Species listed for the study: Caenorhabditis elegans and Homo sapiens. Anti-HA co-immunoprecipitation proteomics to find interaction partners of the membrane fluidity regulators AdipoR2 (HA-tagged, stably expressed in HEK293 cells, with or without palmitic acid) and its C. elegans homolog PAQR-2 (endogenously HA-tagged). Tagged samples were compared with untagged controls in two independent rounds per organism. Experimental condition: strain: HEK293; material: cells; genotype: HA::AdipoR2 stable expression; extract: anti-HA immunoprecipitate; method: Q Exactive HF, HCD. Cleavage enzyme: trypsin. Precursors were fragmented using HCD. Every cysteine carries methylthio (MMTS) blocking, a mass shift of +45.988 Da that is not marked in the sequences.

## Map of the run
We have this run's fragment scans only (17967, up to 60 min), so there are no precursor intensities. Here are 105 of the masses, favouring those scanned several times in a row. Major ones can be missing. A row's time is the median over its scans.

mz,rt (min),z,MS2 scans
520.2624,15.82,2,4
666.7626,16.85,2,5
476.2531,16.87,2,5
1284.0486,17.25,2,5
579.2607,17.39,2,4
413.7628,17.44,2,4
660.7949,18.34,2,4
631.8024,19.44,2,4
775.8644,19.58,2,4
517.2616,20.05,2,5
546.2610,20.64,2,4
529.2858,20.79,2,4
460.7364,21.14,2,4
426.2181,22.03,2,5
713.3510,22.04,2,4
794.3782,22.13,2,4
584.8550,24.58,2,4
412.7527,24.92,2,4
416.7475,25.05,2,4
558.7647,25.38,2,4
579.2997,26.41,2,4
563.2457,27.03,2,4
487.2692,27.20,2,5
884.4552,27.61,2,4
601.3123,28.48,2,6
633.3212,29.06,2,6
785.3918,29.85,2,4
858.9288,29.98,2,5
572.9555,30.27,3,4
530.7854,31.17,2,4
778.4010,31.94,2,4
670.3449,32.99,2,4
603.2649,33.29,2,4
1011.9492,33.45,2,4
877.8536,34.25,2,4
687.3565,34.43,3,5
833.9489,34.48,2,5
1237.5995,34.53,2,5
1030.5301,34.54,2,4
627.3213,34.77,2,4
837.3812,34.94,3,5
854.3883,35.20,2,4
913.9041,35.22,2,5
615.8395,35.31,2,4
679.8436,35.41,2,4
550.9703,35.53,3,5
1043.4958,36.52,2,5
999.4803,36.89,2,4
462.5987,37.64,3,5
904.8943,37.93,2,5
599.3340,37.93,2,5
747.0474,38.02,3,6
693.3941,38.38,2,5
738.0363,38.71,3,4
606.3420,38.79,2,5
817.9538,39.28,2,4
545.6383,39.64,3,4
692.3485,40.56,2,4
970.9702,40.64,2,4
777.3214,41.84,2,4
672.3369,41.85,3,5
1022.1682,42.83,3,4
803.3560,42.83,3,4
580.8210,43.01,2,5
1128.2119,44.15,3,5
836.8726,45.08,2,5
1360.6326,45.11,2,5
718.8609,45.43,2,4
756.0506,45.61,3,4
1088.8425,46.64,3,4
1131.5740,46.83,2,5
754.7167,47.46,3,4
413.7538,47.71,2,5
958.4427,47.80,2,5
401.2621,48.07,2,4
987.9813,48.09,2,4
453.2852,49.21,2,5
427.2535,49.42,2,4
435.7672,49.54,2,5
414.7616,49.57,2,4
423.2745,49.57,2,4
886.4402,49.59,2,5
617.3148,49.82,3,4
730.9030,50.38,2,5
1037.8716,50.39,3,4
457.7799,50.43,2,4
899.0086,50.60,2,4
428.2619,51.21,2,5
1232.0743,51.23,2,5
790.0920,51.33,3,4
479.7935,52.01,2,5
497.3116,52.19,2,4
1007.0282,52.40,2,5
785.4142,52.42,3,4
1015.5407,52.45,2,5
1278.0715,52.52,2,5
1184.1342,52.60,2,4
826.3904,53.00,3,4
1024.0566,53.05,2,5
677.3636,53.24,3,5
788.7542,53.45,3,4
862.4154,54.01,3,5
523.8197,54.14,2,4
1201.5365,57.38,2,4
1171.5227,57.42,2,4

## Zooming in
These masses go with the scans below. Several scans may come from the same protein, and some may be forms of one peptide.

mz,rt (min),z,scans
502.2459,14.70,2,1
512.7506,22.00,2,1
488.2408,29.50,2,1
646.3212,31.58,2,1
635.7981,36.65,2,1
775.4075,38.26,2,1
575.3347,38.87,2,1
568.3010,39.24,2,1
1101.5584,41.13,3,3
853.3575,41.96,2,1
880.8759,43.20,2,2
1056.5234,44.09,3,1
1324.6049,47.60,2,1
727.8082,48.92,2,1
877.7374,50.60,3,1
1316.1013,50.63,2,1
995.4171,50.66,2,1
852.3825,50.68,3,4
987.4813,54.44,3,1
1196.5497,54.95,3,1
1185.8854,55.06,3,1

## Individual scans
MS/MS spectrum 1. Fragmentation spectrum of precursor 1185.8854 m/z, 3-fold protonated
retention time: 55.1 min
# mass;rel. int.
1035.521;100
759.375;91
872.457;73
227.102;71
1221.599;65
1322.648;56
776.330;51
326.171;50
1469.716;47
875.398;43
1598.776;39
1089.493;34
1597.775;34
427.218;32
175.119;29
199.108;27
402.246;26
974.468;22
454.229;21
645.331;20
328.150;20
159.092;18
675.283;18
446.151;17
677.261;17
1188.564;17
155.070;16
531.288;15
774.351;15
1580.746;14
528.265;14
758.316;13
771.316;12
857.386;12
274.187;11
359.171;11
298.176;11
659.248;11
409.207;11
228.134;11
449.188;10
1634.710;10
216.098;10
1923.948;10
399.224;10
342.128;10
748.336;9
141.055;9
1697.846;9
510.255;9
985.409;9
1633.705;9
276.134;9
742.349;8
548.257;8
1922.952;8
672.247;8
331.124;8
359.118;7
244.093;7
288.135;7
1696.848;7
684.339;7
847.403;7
Fragment matches:
m/z 1035.521: y8+
m/z 759.375: y6+
m/z 872.457: y7+
m/z 227.102: internal-PE
m/z 1221.599: y9+
m/z 1322.648: y10+
m/z 776.330: b7+
m/z 326.171: internal-PEV
m/z 1469.716: y11+
m/z 875.398: b8+
m/z 1598.776: y12+ isotope
m/z 1089.493: b10+
m/z 1597.775: y12+
m/z 427.218: b4+
m/z 175.119: y1+
m/z 199.108: b2+
m/z 402.246: y3+
m/z 974.468: b9+
m/z 454.229: internal-PEVQ
m/z 645.331: y5+
m/z 328.150: b3+
m/z 159.092: immonium W
m/z 675.283: internal-PEVTCV
m/z 446.151: internal-SQDD
m/z 677.261: b6+
m/z 1188.564: b11+
m/z 531.288: y4+
m/z 1580.746: y12-NH3+
m/z 528.265: b5+
m/z 758.316: b7-H2O+
m/z 857.386: b8-H2O+
m/z 274.187: y2+
m/z 659.248: b6-H2O+
m/z 409.207: b4-H2O+
m/z 228.134: internal-VQ
m/z 449.188: internal-VTCV
m/z 1634.710: b15+ isotope
m/z 216.098: internal-SQ
m/z 1923.948: y15+ isotope
m/z 399.224: a4+
m/z 342.128: internal-DPE
m/z 748.336: a7+
m/z 1697.846: y13+ isotope
m/z 510.255: b5-H2O+
m/z 1633.705: b15+
m/z 276.134: internal-QF
m/z 742.349: y6-NH3+
m/z 1922.952: y15+
m/z 331.124: internal-SQD
m/z 359.118: internal-QDD
m/z 244.093: internal-QD
m/z 288.135: internal-TW
m/z 1696.848: y13+
m/z 847.403: a8+
Interpretation: TPEVTCVVVDVSQDDPEVQFTWYINNEQVR (0.99)

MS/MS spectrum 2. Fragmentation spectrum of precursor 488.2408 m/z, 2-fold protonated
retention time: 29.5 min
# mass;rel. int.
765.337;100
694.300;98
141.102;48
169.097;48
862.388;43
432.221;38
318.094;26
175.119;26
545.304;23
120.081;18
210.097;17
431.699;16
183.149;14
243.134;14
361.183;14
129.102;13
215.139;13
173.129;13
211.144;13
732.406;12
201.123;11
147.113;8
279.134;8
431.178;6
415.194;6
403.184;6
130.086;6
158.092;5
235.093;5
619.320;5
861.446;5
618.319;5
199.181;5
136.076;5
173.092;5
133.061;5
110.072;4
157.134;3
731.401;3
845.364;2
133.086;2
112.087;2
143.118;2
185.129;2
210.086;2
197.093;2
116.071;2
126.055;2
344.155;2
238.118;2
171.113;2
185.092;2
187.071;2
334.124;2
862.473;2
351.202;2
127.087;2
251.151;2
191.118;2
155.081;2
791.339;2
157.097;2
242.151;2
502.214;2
Fragment matches:
m/z 765.337: y7+
m/z 694.300: y6+
m/z 141.102: internal-PA-CO
m/z 169.097: internal-PA
m/z 862.388: y8+
m/z 432.221: y4+
m/z 318.094: internal-PAC
m/z 175.119: y1+
m/z 545.304: y5+
m/z 431.699: y8++
m/z 183.149: a2+
m/z 361.183: y3+
m/z 211.144: b2+
m/z 431.178: b4+
m/z 415.194: y4-NH3+
m/z 403.184: a4+
m/z 158.092: y1-NH3+
m/z 157.134: internal-IA-CO
m/z 845.364: y8-NH3+
m/z 112.087: immonium R-NH3
m/z 185.129: internal-IA
m/z 344.155: y3-NH3+
m/z 187.071: internal-GE
m/z 334.124: internal-ACI
m/z 242.151: internal-IAG
m/z 502.214: internal-PACIA
Interpretation: IPACIAGER (0.99)
Source protein: Neutrophil defensin 3 (DEFA3, P59666) (or a close relative)

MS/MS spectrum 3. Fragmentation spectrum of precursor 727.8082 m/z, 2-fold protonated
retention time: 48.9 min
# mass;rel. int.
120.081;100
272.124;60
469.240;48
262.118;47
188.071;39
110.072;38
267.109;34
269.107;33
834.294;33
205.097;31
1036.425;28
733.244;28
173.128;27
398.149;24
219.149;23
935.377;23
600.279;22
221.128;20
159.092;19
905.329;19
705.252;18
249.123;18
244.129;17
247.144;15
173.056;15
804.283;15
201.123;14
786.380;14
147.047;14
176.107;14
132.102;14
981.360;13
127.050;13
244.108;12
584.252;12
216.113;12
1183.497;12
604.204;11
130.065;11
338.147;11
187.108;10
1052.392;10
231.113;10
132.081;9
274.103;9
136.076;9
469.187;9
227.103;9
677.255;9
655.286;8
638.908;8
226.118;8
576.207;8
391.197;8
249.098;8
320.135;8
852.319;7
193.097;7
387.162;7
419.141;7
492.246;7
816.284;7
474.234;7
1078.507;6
Fragment matches:
m/z 120.081: immonium F
m/z 272.124: b3+
m/z 469.240: y4+
m/z 110.072: immonium H
m/z 1036.425: y9+
m/z 398.149: internal-MHE
m/z 935.377: y8+
m/z 600.279: y5+
m/z 244.129: a3+
m/z 173.056: b2+
m/z 786.380: y7+
m/z 132.102: y1+
m/z 1183.497: y10+
m/z 338.147: internal-HEA
m/z 469.187: internal-MHEA
m/z 320.135: internal-HEA-H2O
Interpretation: GDVFTCSVMHEAL (0.99)

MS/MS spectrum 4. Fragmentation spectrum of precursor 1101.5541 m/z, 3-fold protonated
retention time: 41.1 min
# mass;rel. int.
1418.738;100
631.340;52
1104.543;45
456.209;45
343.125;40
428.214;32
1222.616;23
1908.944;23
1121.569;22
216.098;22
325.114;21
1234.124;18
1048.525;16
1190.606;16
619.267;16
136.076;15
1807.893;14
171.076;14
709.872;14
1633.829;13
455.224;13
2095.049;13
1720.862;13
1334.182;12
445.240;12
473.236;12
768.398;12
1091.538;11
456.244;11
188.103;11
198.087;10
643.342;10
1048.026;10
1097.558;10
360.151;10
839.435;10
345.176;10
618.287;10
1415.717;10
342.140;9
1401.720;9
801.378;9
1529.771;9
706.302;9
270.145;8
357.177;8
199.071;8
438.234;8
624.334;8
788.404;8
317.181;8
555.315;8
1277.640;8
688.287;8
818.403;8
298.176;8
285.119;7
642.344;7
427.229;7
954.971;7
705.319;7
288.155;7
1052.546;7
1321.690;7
Fragment matches: none made
Interpretation: no reliable match

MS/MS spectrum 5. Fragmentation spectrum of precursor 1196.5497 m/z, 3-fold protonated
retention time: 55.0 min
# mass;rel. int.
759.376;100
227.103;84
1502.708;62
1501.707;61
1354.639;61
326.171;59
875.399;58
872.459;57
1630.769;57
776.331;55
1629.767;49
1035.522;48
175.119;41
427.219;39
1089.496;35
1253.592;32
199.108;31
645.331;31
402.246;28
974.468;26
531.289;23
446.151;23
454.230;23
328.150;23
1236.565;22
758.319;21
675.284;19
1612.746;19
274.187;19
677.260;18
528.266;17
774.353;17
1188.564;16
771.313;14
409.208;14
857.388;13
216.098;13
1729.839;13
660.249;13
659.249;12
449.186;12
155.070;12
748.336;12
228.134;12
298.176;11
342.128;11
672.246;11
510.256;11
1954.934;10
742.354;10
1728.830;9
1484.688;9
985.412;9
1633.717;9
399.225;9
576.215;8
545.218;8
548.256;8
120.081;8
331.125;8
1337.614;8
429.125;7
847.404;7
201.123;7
Against scan 1, the neutral mass is about 31.99 Da heavier. Shared peaks include that scan's y1+, y2+, y3+, y4+, y5+, y6+, y7+ and y8+. Moved by the same mass: that scan's y9+ to 1253.592, y10+ to 1354.639, y11+ to 1501.707, y12+ to 1629.767, y13+ to 1728.830.
Fragment matches:
m/z 759.376: y6+
m/z 227.103: internal-PE
m/z 1502.708: y11+ isotope
m/z 1501.707: y11+
m/z 1354.639: y10+
m/z 326.171: internal-PEV
m/z 875.399: b8+
m/z 872.459: y7+
m/z 1630.769: y12+ isotope
m/z 776.331: b7+
m/z 1629.767: y12+
m/z 1035.522: y8+
m/z 175.119: y1+
m/z 427.219: b4+
m/z 1089.496: b10+
m/z 1253.592: y9+
m/z 199.108: b2+
m/z 645.331: y5+
m/z 402.246: y3+
m/z 974.468: b9+
m/z 531.289: y4+
m/z 446.151: internal-SQDD
m/z 454.230: internal-PEVQ
m/z 328.150: b3+
m/z 1236.565: y9-NH3+
m/z 758.319: b7-H2O+
m/z 675.284: internal-PEVTCV
m/z 1612.746: y12-NH3+
m/z 274.187: y2+
m/z 677.260: b6+
m/z 528.266: b5+
m/z 1188.564: b11+
m/z 409.208: b4-H2O+
m/z 857.388: b8-H2O+
m/z 216.098: internal-SQ
m/z 1729.839: y13+ isotope
m/z 659.249: b6-H2O+
m/z 449.186: internal-VTCV
m/z 748.336: a7+
m/z 228.134: internal-VQ
m/z 342.128: internal-DPE
m/z 510.256: b5-H2O+
m/z 1954.934: y15+
m/z 742.354: y6-NH3+
m/z 1728.830: y13+
m/z 1484.688: y11-NH3+
m/z 1633.717: b15+
m/z 399.225: a4+
m/z 576.215: internal-PEVTC
m/z 120.081: immonium F
m/z 331.125: internal-SQD
m/z 1337.614: y10-NH3+
m/z 847.404: a8+
m/z 201.123: internal-VT
Interpretation: TPEVTCVVVDVSQDDPEVQFTW[Dioxidation]YINNEQVR (0.90)

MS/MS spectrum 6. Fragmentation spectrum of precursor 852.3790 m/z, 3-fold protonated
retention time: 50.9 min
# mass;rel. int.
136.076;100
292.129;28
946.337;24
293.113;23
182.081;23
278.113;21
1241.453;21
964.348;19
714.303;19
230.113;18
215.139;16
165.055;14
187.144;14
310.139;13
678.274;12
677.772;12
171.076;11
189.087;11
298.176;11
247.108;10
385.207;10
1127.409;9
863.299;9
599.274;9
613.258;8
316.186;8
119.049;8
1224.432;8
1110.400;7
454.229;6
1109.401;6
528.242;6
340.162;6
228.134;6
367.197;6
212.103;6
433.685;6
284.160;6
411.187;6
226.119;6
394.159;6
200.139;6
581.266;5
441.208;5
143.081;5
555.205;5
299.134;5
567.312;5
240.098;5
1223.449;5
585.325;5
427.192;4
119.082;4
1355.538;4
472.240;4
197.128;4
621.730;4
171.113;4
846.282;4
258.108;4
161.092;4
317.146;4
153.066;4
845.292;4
Fragment matches:
m/z 136.076: immonium Y
m/z 292.129: y2-H2O+
m/z 946.337: b9-H2O+
m/z 293.113: y2-NH3+
m/z 182.081: y1+
m/z 278.113: internal-YN
m/z 1241.453: b11+
m/z 964.348: b9+
m/z 714.303: b7+
m/z 230.113: internal-TQ
m/z 215.139: internal-TL
m/z 187.144: internal-TL-CO
m/z 310.139: y2+
m/z 171.076: internal-ST-H2O
m/z 189.087: internal-ST
m/z 298.176: internal-TLT-H2O
m/z 1127.409: b10+
m/z 863.299: b8+
m/z 599.274: b6+
m/z 613.258: internal-PQNSAD
m/z 316.186: internal-TLT
m/z 1224.432: b11-NH3+
m/z 1110.400: b10-H2O+ isotope
m/z 1109.401: b10-H2O+
m/z 528.242: b5+
m/z 340.162: internal-PQN
m/z 228.134: internal-NL
m/z 212.103: internal-TQ-H2O
m/z 411.187: y3+
m/z 226.119: internal-PQ
m/z 394.159: y3-NH3+
m/z 200.139: internal-NL-CO
m/z 581.266: b6-H2O+
m/z 441.208: b4+
m/z 299.134: internal-STQ-H2O
m/z 1223.449: b11-H2O+
m/z 427.192: internal-PQNS
m/z 197.128: internal-TL-H2O
m/z 171.113: a2+
m/z 161.092: internal-ST-CO
m/z 317.146: internal-STQ
m/z 845.292: b8-H2O+
Interpretation: TPQNSADCTYNLSSTLTLTSTQY (0.95)

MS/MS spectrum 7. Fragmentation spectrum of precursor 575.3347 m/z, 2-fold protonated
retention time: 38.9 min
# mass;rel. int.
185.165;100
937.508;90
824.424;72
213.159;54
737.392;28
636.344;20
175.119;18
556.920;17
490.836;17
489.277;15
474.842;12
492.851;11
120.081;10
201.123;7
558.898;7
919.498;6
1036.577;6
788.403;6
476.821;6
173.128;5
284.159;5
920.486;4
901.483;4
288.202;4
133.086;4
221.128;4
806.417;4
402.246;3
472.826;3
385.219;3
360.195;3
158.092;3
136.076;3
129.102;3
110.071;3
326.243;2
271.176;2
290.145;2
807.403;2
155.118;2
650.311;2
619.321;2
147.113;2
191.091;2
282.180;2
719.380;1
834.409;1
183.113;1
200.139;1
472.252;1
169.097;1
Fragment matches:
m/z 185.165: a2+
m/z 937.508: y8+
m/z 824.424: y7+
m/z 213.159: b2+
m/z 737.392: y6+
m/z 636.344: y5+
m/z 175.119: y1+
m/z 489.277: y4+
m/z 120.081: immonium F
m/z 201.123: internal-LS
m/z 919.498: y8-H2O+
m/z 1036.577: y9+
m/z 173.128: internal-LS-CO
m/z 920.486: y8-NH3+
m/z 288.202: y2+
m/z 806.417: y7-H2O+
m/z 402.246: y3+
m/z 385.219: y3-NH3+
m/z 360.195: y6-H2O++
m/z 158.092: y1-NH3+
m/z 326.243: b3+
m/z 271.176: y2-NH3+
m/z 807.403: y7-NH3+
m/z 619.321: y5-NH3+
m/z 719.380: y6-H2O+
m/z 183.113: internal-LS-H2O
m/z 472.252: y4-NH3+
Interpretation: LVLSTFSNIR (0.99)
Source protein: Protein POF1B (POF1B, Q8WVV4)

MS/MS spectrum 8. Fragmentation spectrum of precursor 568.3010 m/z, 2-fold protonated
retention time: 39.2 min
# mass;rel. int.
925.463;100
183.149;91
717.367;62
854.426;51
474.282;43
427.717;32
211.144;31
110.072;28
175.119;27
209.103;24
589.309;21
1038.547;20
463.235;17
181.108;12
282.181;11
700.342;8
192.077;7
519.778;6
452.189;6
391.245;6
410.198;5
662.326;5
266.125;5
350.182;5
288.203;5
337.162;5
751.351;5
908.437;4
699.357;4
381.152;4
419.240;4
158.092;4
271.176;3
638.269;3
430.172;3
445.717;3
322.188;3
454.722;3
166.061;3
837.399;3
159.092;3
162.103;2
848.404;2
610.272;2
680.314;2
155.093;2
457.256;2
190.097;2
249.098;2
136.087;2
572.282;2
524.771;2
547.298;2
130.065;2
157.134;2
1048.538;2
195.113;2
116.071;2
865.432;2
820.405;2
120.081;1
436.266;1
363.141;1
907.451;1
Fragment matches: none made
Interpretation: unidentified

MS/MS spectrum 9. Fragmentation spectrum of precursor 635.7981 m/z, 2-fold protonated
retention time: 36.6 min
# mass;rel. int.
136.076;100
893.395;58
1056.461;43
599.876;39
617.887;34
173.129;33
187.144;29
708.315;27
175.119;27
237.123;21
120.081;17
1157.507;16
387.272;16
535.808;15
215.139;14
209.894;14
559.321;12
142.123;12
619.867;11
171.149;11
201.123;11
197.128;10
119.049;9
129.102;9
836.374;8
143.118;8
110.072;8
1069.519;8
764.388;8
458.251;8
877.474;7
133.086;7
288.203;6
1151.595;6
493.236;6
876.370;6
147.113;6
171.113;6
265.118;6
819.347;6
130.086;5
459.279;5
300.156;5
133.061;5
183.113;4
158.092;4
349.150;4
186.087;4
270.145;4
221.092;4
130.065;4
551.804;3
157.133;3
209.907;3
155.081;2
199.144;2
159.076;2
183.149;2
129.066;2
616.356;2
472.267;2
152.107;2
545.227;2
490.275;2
Fragment matches:
m/z 136.076: immonium Y
m/z 893.395: y8+
m/z 1056.461: y9+
m/z 187.144: a2+
m/z 708.315: y6+
m/z 175.119: y1+
m/z 237.123: internal-TY-CO
m/z 1157.507: y10+
m/z 387.272: y3+
m/z 215.139: b2+
m/z 559.321: y5+
m/z 197.128: b2-H2O+
m/z 836.374: y7+
m/z 288.203: y2+
m/z 876.370: y8-NH3+
m/z 265.118: internal-TY
m/z 819.347: y7-NH3+
m/z 158.092: y1-NH3+
m/z 349.150: internal-YGQ
m/z 186.087: internal-GQ
m/z 221.092: internal-YG
Interpretation: ITYGQCGDVLR (0.99)
Source protein: Myosin light chain 3 (MYL3, P08590) (or a close relative)

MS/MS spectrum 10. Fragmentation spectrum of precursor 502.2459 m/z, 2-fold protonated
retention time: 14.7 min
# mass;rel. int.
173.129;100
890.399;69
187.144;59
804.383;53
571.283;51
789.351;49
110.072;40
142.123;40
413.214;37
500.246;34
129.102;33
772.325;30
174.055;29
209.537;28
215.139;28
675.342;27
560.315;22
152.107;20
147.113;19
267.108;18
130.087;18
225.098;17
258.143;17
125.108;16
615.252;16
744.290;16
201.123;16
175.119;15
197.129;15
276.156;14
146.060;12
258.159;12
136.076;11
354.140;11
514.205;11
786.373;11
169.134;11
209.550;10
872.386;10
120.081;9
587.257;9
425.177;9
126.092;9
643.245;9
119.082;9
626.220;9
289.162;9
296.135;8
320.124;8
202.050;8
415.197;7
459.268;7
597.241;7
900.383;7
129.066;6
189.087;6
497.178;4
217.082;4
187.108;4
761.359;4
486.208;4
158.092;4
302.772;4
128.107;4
Fragment matches:
m/z 890.399: y7+
m/z 187.144: a2+
m/z 571.283: y5+
m/z 789.351: y6+
m/z 110.072: immonium H
m/z 413.214: y3+
m/z 500.246: y4+
m/z 129.102: y1-H2O+
m/z 772.325: y6-NH3+
m/z 215.139: b2+
m/z 147.113: y1+
m/z 267.108: internal-HE
m/z 130.087: y1-NH3+
m/z 225.098: internal-SH
m/z 258.143: y2-H2O+
m/z 197.129: b2-H2O+
m/z 276.156: y2+
m/z 354.140: internal-SHE
m/z 514.205: internal-W[Dioxidation]ASH
m/z 872.386: y7-H2O+
m/z 425.177: internal-ASHE
m/z 296.135: internal-ASH
m/z 320.124: internal-TW[Dioxidation]
m/z 415.197: b3-H2O+
Interpretation: LTW[Dioxidation]ASHEK (0.90)
Source protein: Protein S100-A9 (S100A9, P06702)

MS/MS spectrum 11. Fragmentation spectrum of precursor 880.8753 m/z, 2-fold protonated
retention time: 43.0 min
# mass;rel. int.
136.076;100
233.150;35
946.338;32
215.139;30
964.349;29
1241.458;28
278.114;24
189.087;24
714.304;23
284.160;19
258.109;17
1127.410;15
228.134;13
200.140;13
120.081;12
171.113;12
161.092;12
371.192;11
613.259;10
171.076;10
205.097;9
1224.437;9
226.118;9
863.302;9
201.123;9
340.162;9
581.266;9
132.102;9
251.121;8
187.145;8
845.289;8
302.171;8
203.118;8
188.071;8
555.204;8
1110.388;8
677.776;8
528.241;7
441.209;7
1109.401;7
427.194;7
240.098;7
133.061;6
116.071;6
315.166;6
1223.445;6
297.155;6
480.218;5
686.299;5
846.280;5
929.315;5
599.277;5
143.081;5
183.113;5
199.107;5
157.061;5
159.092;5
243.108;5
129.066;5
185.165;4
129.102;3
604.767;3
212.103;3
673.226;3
Against scan 6, this peptide measures about 794.38 Da lighter. Shared peaks include that scan's b4+, b5+, b6+, b7+, b8+, b9+, b10+ and b11+.
Fragment matches:
m/z 136.076: immonium Y
m/z 233.150: y2+
m/z 946.338: b9-H2O+
m/z 215.139: y2-H2O+
m/z 964.349: b9+
m/z 1241.458: b11+
m/z 278.114: internal-YN
m/z 189.087: internal-ST
m/z 714.304: b7+
m/z 1127.410: b10+
m/z 228.134: internal-NL
m/z 200.140: internal-NL-CO
m/z 171.113: a2+
m/z 161.092: internal-ST-CO
m/z 613.259: internal-PQNSAD
m/z 171.076: internal-ST-H2O
m/z 1224.437: b11-NH3+
m/z 226.118: internal-PQ
m/z 863.302: b8+
m/z 201.123: internal-LS
m/z 340.162: internal-PQN
m/z 581.266: b6-H2O+
m/z 132.102: y1+
m/z 845.289: b8-H2O+
m/z 302.171: y3-H2O+
m/z 1110.388: b10-NH3+
m/z 528.241: b5+
m/z 441.209: b4+
m/z 1109.401: b10-H2O+
m/z 427.194: internal-PQNS
m/z 315.166: internal-NLS
m/z 1223.445: b11-H2O+
m/z 297.155: internal-NLS-H2O
m/z 846.280: b8-NH3+
m/z 599.277: b6+
m/z 183.113: internal-LS-H2O
m/z 199.107: b2+
m/z 243.108: internal-QN
Interpretation: TPQNSADCTYNLSSTL (0.98)

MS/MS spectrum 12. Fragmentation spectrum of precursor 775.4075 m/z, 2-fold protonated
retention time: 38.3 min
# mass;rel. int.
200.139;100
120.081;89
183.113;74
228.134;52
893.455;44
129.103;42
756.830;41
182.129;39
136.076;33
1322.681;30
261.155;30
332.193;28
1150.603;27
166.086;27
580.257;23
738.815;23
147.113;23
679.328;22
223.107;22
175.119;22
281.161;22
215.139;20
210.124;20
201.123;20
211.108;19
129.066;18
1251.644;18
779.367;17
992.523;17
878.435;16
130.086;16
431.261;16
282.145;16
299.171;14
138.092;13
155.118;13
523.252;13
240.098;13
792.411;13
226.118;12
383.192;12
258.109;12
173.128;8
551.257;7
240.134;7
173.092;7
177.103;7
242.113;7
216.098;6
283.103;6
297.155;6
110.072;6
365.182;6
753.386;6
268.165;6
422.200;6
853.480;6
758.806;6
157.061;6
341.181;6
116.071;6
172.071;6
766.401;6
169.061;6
Fragment matches:
m/z 200.139: a2+
m/z 183.113: internal-TV-H2O
m/z 228.134: b2+
m/z 893.455: y8+
m/z 129.103: y1-H2O+
m/z 1322.681: y13+
m/z 261.155: y2+
m/z 332.193: y3+
m/z 1150.603: y11+
m/z 580.257: y5+
m/z 147.113: y1+
m/z 679.328: y6+
m/z 281.161: b3-H2O+
m/z 215.139: internal-TI
m/z 210.124: b2-H2O+
m/z 201.123: internal-TV
m/z 211.108: b2-NH3+
m/z 1251.644: y12+
m/z 992.523: y9+
m/z 130.086: y1-NH3+
m/z 431.261: y4+
m/z 282.145: b3-NH3+
m/z 299.171: b3+
m/z 792.411: y7+
m/z 383.192: b4-NH3+
m/z 173.128: internal-TV-CO
m/z 173.092: internal-AT
m/z 853.480: b9-H2O+
m/z 766.401: parent-H2O++
Interpretation: QVATGTVTIVCVANK (0.99)

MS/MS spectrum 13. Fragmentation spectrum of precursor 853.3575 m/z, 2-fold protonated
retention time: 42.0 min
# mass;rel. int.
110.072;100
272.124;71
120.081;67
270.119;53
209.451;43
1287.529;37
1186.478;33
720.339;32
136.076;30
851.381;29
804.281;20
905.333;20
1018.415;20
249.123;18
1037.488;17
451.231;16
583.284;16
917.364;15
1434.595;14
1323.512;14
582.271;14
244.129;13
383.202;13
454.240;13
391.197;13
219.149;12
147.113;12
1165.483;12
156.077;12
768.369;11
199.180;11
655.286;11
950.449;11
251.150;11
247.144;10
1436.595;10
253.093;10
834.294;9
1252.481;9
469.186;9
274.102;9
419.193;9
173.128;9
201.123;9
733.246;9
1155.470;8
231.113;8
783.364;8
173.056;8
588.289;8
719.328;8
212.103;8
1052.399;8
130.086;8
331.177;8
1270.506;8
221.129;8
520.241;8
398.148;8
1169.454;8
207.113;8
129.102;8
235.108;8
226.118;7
Against scan 3, this peptide measures about 251.10 Da heavier. The peaks in common include scan 3's b2+ and b3+. Shifted by that mass: that scan's y1+ to 383.202 (y3+ here), y4+ to 720.339 (y6+ here), y5+ to 851.381 (y7+ here), y7+ to 1037.488 (y9+ here), y8+ to 1186.478 (y10+ here).
Fragment matches:
m/z 110.072: immonium H
m/z 272.124: b3+
m/z 120.081: immonium F
m/z 270.119: y2+
m/z 1287.529: y11+
m/z 1186.478: y10+
m/z 720.339: y6+
m/z 851.381: y7+
m/z 249.123: internal-FT
m/z 1037.488: y9+
m/z 451.231: internal-HEAL
m/z 583.284: y5+
m/z 1434.595: y12+
m/z 1323.512: b12+
m/z 244.129: a3+
m/z 383.202: y3+
m/z 454.240: y4+
m/z 391.197: a4+
m/z 219.149: internal-VF-CO
m/z 950.449: y8+
m/z 251.150: internal-LH
m/z 247.144: internal-VF
m/z 1436.595: b13+
m/z 253.093: y2-NH3+
m/z 1252.481: b11+
m/z 469.186: internal-MHEA
m/z 419.193: b4+
m/z 231.113: internal-FT-H2O
m/z 173.056: b2+
m/z 1270.506: y11-NH3+
m/z 221.129: internal-FT-CO
m/z 520.241: b5+
m/z 398.148: internal-MHE
m/z 1169.454: y10-NH3+
Interpretation: GDVFTCSVMHEALHN (0.99)

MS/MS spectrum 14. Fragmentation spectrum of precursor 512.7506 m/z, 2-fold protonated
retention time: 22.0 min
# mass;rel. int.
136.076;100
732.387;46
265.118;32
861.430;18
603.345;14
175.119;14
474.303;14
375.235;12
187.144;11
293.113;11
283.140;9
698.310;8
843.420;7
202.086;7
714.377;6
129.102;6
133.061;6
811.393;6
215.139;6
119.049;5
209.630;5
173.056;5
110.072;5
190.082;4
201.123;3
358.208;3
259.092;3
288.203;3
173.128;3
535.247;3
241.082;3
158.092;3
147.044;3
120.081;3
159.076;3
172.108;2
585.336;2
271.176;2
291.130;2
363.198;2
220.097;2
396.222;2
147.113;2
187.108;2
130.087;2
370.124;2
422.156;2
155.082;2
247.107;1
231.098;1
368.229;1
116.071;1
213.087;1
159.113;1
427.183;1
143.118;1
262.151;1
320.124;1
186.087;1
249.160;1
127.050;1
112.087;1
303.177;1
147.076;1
Fragment matches:
m/z 136.076: immonium Y
m/z 732.387: y6+
m/z 265.118: a2+
m/z 861.430: y7+
m/z 603.345: y5+
m/z 175.119: y1+
m/z 474.303: y4+
m/z 375.235: y3+
m/z 293.113: b2+
m/z 843.420: y7-H2O+
m/z 714.377: y6-H2O+
m/z 201.123: internal-SL
m/z 358.208: y3-NH3+
m/z 259.092: internal-EE
m/z 288.203: y2+
m/z 173.128: internal-SL-CO
m/z 241.082: internal-EE-H2O
m/z 158.092: y1-NH3+
m/z 585.336: y5-H2O+
m/z 271.176: y2-NH3+
m/z 187.108: internal-VS
m/z 422.156: b3+
m/z 231.098: internal-EE-CO
m/z 159.113: internal-VS-CO
m/z 112.087: immonium R-NH3
Interpretation: YEEEVSLR (0.90)

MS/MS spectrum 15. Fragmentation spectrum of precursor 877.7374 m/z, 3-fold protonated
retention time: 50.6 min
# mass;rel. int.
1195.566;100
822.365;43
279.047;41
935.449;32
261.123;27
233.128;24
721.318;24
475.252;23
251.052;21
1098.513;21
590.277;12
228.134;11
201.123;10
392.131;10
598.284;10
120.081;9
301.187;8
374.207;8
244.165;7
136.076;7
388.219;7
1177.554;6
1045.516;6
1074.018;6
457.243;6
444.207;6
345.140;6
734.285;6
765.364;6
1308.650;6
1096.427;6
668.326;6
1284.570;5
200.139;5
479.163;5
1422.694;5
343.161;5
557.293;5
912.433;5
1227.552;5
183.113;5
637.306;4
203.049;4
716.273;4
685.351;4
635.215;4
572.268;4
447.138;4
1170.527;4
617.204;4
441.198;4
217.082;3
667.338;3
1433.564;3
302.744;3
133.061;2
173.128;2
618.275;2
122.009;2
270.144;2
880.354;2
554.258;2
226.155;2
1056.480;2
Fragment matches:
m/z 1195.566: y11+
m/z 822.365: y8+
m/z 279.047: b2+
m/z 935.449: y9+
m/z 261.123: internal-PY
m/z 233.128: internal-PY-CO
m/z 721.318: y7+
m/z 475.252: y5+
m/z 251.052: a2+
m/z 1098.513: y10+
m/z 590.277: y6+
m/z 228.134: internal-VQ
m/z 201.123: internal-LS
m/z 392.131: b3+
m/z 598.284: y11++
m/z 301.187: y3+
m/z 374.207: internal-LPY
m/z 244.165: y2+
m/z 136.076: immonium Y
m/z 388.219: y4+
m/z 1177.554: y11-H2O+
m/z 457.243: y5-H2O+
m/z 444.207: internal-VQTD
m/z 345.140: internal-QTD
m/z 734.285: b7-H2O+
m/z 1308.650: y12+
m/z 1096.427: b10+
m/z 200.139: internal-VQ-CO
m/z 479.163: b4+
m/z 1422.694: y13+
m/z 343.161: internal-DIN
m/z 183.113: internal-LS-H2O
m/z 635.215: b6-H2O+
m/z 572.268: y6-H2O+
m/z 217.082: internal-TD
m/z 173.128: internal-LS-CO
m/z 122.009: a1+
m/z 880.354: b8+
m/z 226.155: y2-H2O+
Interpretation: CELSSSVQTDINLPYLTMDSSGPK (0.99)
Source protein: Stress-70 protein, mitochondrial (HSPA9, P38646)

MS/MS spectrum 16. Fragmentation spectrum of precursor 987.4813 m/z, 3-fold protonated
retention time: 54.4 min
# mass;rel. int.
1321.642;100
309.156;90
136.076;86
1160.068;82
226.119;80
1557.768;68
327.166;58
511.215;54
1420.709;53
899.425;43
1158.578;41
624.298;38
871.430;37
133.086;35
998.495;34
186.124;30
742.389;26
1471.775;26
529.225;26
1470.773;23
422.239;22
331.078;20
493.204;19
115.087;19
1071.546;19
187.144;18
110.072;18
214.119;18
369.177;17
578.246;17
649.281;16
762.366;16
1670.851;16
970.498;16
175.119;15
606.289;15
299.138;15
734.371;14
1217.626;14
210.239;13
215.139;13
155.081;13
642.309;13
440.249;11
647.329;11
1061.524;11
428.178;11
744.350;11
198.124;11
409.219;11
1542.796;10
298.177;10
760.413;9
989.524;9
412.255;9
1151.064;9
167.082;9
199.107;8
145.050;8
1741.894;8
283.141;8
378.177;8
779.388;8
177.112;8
Fragment matches:
m/z 1321.642: y11+
m/z 309.156: internal-PQT-H2O
m/z 136.076: immonium Y
m/z 1160.068: y20++
m/z 226.119: internal-PQ
m/z 1557.768: y13+
m/z 327.166: internal-PQT
m/z 511.215: b5-H2O+
m/z 1420.709: y12+
m/z 1158.578: y10+
m/z 624.298: b6-H2O+
m/z 871.430: y7+
m/z 742.389: y6+
m/z 529.225: b5+
m/z 1071.546: y9+
m/z 187.144: internal-TI-CO
m/z 110.072: immonium H
m/z 578.246: internal-PTYTD
m/z 649.281: internal-PTYTDA
m/z 1670.851: y14+
m/z 970.498: y8+
m/z 175.119: y1+
m/z 215.139: internal-TI
m/z 642.309: b6+
m/z 440.249: internal-PQTI
m/z 428.178: b4+
m/z 198.124: internal-PQ-CO
m/z 409.219: y3+
m/z 1151.064: y20-H2O++
m/z 199.107: internal-PT
m/z 1741.894: y15+
m/z 779.388: y13++
Interpretation: DSPQTIPTYTDALHVYSTVEGYIAYR (0.99)
Source protein: Caspase-14 (CASP14, P31944), a common contaminant

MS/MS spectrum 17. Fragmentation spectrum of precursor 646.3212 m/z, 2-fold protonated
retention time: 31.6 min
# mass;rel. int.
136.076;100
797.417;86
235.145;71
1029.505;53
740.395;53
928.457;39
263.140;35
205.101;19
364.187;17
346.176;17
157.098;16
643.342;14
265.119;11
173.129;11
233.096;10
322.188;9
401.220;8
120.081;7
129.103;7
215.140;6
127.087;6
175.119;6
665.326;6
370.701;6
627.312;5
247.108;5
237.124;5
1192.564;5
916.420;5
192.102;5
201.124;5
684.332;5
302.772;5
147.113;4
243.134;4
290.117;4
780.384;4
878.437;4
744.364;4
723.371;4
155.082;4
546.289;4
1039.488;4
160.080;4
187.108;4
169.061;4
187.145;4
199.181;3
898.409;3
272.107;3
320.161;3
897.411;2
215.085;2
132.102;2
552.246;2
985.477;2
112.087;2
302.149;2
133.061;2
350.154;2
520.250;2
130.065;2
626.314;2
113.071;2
Fragment matches:
m/z 136.076: immonium Y
m/z 797.417: y7+
m/z 235.145: a2+
m/z 1029.505: y9+
m/z 740.395: y6+
m/z 928.457: y8+
m/z 263.140: b2+
m/z 205.101: internal-TM-CO
m/z 364.187: b3+
m/z 346.176: b3-H2O+
m/z 643.342: y5+
m/z 265.119: internal-YT
m/z 233.096: internal-TM
m/z 127.087: internal-GP-CO
m/z 370.701: y6++
m/z 247.108: internal-YT-H2O
m/z 237.124: internal-YT-CO
m/z 1192.564: y10+
m/z 243.134: y2-H2O+
m/z 290.117: internal-TMG
m/z 780.384: y7-NH3+
m/z 723.371: y6-NH3+
m/z 155.082: internal-GP
m/z 546.289: y4+
m/z 272.107: internal-TMG-H2O
m/z 215.085: internal-TM-H2O
m/z 132.102: y1+
m/z 552.246: b5+
m/z 112.087: immonium R-NH3
m/z 626.314: y5-NH3+
Interpretation: VYTMGPPREEL (0.99)

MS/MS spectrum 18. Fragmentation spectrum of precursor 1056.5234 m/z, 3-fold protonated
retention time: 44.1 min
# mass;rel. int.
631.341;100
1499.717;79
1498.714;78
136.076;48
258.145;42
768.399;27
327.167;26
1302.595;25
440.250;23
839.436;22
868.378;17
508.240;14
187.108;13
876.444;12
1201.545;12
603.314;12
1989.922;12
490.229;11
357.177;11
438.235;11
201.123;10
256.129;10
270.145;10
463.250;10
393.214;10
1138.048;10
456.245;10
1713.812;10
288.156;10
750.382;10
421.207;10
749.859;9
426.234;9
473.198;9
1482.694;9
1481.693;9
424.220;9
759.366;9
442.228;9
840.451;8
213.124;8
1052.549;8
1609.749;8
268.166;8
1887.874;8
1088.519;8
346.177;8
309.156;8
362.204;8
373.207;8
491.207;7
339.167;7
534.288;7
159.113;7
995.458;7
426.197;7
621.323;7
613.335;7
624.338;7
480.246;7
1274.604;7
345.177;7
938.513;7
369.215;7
Fragment matches:
m/z 631.341: y6+
m/z 1499.717: y14+ isotope
m/z 1498.714: y14+
m/z 136.076: immonium Y
m/z 258.145: b3+
m/z 768.399: y7+
m/z 1302.595: y12+
m/z 839.436: y8+
m/z 508.240: b5+
m/z 187.108: internal-SV
m/z 876.444: b9-H2O+
m/z 1201.545: y11+
m/z 603.314: b6-H2O+
m/z 490.229: b5-H2O+
m/z 201.123: internal-SL
m/z 270.145: internal-PAT
m/z 463.250: y4+
m/z 393.214: a4+
m/z 1713.812: y16+
m/z 288.156: internal-SLS
m/z 750.382: y7-H2O+
m/z 421.207: b4+
m/z 749.859: y14++
m/z 426.234: internal-QPVT
m/z 1482.694: y14-NH3+ isotope
m/z 1481.693: y14-NH3+
m/z 1052.549: y10+
m/z 1609.749: y15-NH3+
m/z 1887.874: y18+
m/z 362.204: y3+
m/z 373.207: internal-SSVV
m/z 534.288: y5+
m/z 159.113: internal-SV-CO
m/z 621.323: b6+
m/z 613.335: y6-H2O+
m/z 480.246: a5+
m/z 345.177: y3-NH3+
m/z 938.513: y9+
Interpretation: SGLYSLSSVVSVTSSSQPVTCNVAHPATNTK (0.90)

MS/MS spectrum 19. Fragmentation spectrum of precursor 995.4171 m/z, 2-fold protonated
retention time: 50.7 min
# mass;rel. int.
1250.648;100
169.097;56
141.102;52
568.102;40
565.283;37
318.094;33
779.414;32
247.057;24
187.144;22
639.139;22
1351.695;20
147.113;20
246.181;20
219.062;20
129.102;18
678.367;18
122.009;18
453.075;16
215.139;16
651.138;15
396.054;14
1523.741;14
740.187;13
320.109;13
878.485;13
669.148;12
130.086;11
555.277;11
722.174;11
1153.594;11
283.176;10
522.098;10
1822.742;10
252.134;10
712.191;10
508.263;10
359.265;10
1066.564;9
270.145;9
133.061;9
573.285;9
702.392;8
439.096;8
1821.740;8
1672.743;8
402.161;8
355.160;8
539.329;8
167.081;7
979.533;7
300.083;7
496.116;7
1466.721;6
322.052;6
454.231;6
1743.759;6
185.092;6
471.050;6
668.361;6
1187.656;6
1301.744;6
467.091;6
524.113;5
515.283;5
Fragment matches:
m/z 1250.648: y12+
m/z 169.097: b2+
m/z 141.102: a2+
m/z 568.102: internal-PCCGD
m/z 565.283: y5+
m/z 318.094: b3+
m/z 779.414: y7+
m/z 247.057: internal-PC
m/z 187.144: internal-TL-CO
m/z 639.139: b6+
m/z 1351.695: y13+
m/z 147.113: y1+
m/z 246.181: y2+
m/z 219.062: internal-PC-CO
m/z 129.102: y1-H2O+
m/z 678.367: y6+
m/z 453.075: internal-PCCG
m/z 215.139: internal-TL
m/z 396.054: internal-PCC
m/z 1523.741: y15+
m/z 740.187: b7+
m/z 320.109: internal-LGC
m/z 878.485: y8+
m/z 669.148: internal-PCCGDT
m/z 130.086: y1-NH3+
m/z 722.174: b7-H2O+
m/z 1153.594: y11+
m/z 1822.742: y17+ isotope
m/z 712.191: a7+
m/z 508.263: y4+
m/z 359.265: y3+
m/z 1066.564: y10+
m/z 573.285: internal-PSSTVT
m/z 439.096: a4+
m/z 1821.740: y17+
m/z 1672.743: y16+
m/z 167.081: internal-PS-H2O
m/z 979.533: y9+
m/z 300.083: b3-H2O+
m/z 496.116: a5+
m/z 1466.721: y14+
m/z 322.052: internal-CGD
m/z 185.092: internal-PS
m/z 471.050: internal-CCGD
m/z 467.091: b4+
m/z 524.113: b5+
Interpretation: APCCGDTPSSTVTLGCLVK (0.99)

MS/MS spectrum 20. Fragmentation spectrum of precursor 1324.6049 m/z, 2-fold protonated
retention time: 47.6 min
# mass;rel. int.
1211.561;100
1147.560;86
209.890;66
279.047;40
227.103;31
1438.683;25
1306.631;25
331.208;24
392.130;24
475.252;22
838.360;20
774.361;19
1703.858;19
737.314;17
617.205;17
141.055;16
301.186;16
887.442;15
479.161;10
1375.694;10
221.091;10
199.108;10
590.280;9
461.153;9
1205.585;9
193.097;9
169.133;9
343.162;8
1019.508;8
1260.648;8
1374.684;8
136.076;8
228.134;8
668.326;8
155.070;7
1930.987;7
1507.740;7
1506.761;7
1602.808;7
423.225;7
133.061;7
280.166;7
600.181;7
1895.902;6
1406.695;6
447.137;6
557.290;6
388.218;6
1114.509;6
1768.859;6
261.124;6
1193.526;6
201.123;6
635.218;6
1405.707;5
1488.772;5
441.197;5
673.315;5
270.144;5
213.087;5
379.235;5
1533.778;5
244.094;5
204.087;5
Fragment matches:
m/z 1211.561: y11+
m/z 1147.560: y11-CH4SO+
m/z 279.047: b2+
m/z 1438.683: y13+
m/z 1306.631: y12-H2O+
m/z 392.130: b3+
m/z 475.252: y5+
m/z 838.360: y8+
m/z 774.361: y8-CH4SO+
m/z 737.314: y7+
m/z 301.186: y3+
m/z 887.442: y9-CH4SO+
m/z 479.161: b4+
m/z 1375.694: y13-CH4SO+ isotope
m/z 590.280: y6+
m/z 461.153: b4-H2O+
m/z 343.162: internal-DIN
m/z 1260.648: y12-CH4SO+
m/z 1374.684: y13-CH4SO+
m/z 136.076: immonium Y
m/z 1602.808: y15-CH4SO+
m/z 1895.902: y17+
m/z 388.218: y4+
m/z 1114.509: y10+
m/z 635.218: b6-H2O+
m/z 673.315: y7-CH4SO+
m/z 1533.778: y14-H2O+
Interpretation: CELSSSVQTDINLPYLTM[Oxidation]DSSGPK via the M+1 peak (0.99)
Source protein: Stress-70 protein, mitochondrial (HSPA9, P38646)

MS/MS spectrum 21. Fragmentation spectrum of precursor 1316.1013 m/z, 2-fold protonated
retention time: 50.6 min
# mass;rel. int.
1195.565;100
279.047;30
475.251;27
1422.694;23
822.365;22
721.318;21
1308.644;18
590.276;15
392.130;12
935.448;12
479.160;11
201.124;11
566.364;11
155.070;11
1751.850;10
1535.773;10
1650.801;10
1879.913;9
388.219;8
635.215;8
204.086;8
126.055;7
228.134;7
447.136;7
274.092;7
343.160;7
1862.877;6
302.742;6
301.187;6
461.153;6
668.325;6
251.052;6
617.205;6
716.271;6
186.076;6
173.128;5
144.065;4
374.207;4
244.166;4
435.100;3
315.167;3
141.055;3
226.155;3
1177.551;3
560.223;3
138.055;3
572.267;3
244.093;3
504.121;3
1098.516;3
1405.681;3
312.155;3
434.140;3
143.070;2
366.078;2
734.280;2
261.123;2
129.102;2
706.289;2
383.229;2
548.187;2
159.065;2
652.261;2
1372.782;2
The same neutral mass as scan 15, in a different charge state and at about the same time. Shared peaks include that scan's y6+, y7+, y8+, y9+, y10+, y11+, y12+ and y13+.
Fragment matches:
m/z 1195.565: y11+
m/z 279.047: b2+
m/z 475.251: y5+
m/z 1422.694: y13+
m/z 822.365: y8+
m/z 721.318: y7+
m/z 1308.644: y12+
m/z 590.276: y6+
m/z 392.130: b3+
m/z 935.448: y9+
m/z 479.160: b4+
m/z 201.124: internal-LS
m/z 1751.850: y16+
m/z 1535.773: y14+
m/z 1650.801: y15+
m/z 1879.913: y17+
m/z 388.219: y4+
m/z 635.215: b6-H2O+
m/z 228.134: internal-VQ
m/z 343.160: internal-DIN
m/z 1862.877: y17-NH3+
m/z 301.187: y3+
m/z 461.153: b4-H2O+
m/z 251.052: a2+
m/z 173.128: internal-LS-CO
m/z 374.207: internal-LPY
m/z 244.166: y2+
m/z 315.167: internal-SVQ
m/z 226.155: y2-H2O+
m/z 1177.551: y11-H2O+
m/z 572.267: y6-H2O+
m/z 1098.516: y10+
m/z 734.280: b7-H2O+
m/z 261.123: internal-PY
m/z 129.102: y1-H2O+
m/z 548.187: b5-H2O+
Interpretation: CELSSSVQTDINLPYLTMDSSGPK (0.99)
Source protein: Stress-70 protein, mitochondrial (HSPA9, P38646)

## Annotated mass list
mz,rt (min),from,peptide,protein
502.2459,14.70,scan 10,LTW[Dioxidation]ASHEK,S100A9
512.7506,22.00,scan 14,YEEEVSLR,-
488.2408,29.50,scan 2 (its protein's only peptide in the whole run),IPACIAGER,DEFA3 (or a close relative) (rests on one peptide)
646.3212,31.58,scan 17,VYTMGPPREEL,-
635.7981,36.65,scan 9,ITYGQCGDVLR,MYL3 (or a close relative)
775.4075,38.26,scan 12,QVATGTVTIVCVANK,-
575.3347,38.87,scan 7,LVLSTFSNIR,POF1B
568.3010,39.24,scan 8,unknown,-
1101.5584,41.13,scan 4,unknown,-
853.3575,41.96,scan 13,GDVFTCSVMHEALHN,-
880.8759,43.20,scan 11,TPQNSADCTYNLSSTL,-
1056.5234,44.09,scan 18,SGLYSLSSVVSVTSSSQPVTCNVAHPATNTK,-
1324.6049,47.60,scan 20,CELSSSVQTDINLPYLTM[Oxidation]DSSGPK via the M+1 peak,HSPA9
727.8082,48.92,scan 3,GDVFTCSVMHEAL,-
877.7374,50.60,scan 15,CELSSSVQTDINLPYLTMDSSGPK,HSPA9
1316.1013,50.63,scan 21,CELSSSVQTDINLPYLTMDSSGPK,HSPA9
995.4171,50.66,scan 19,APCCGDTPSSTVTLGCLVK,-
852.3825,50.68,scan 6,TPQNSADCTYNLSSTLTLTSTQY,-
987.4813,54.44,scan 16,DSPQTIPTYTDALHVYSTVEGYIAYR,"CASP14, a contaminant"
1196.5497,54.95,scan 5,TPEVTCVVVDVSQDDPEVQFTW[Dioxidation]YINNEQVR,-
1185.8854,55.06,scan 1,TPEVTCVVVDVSQDDPEVQFTWYINNEQVR,-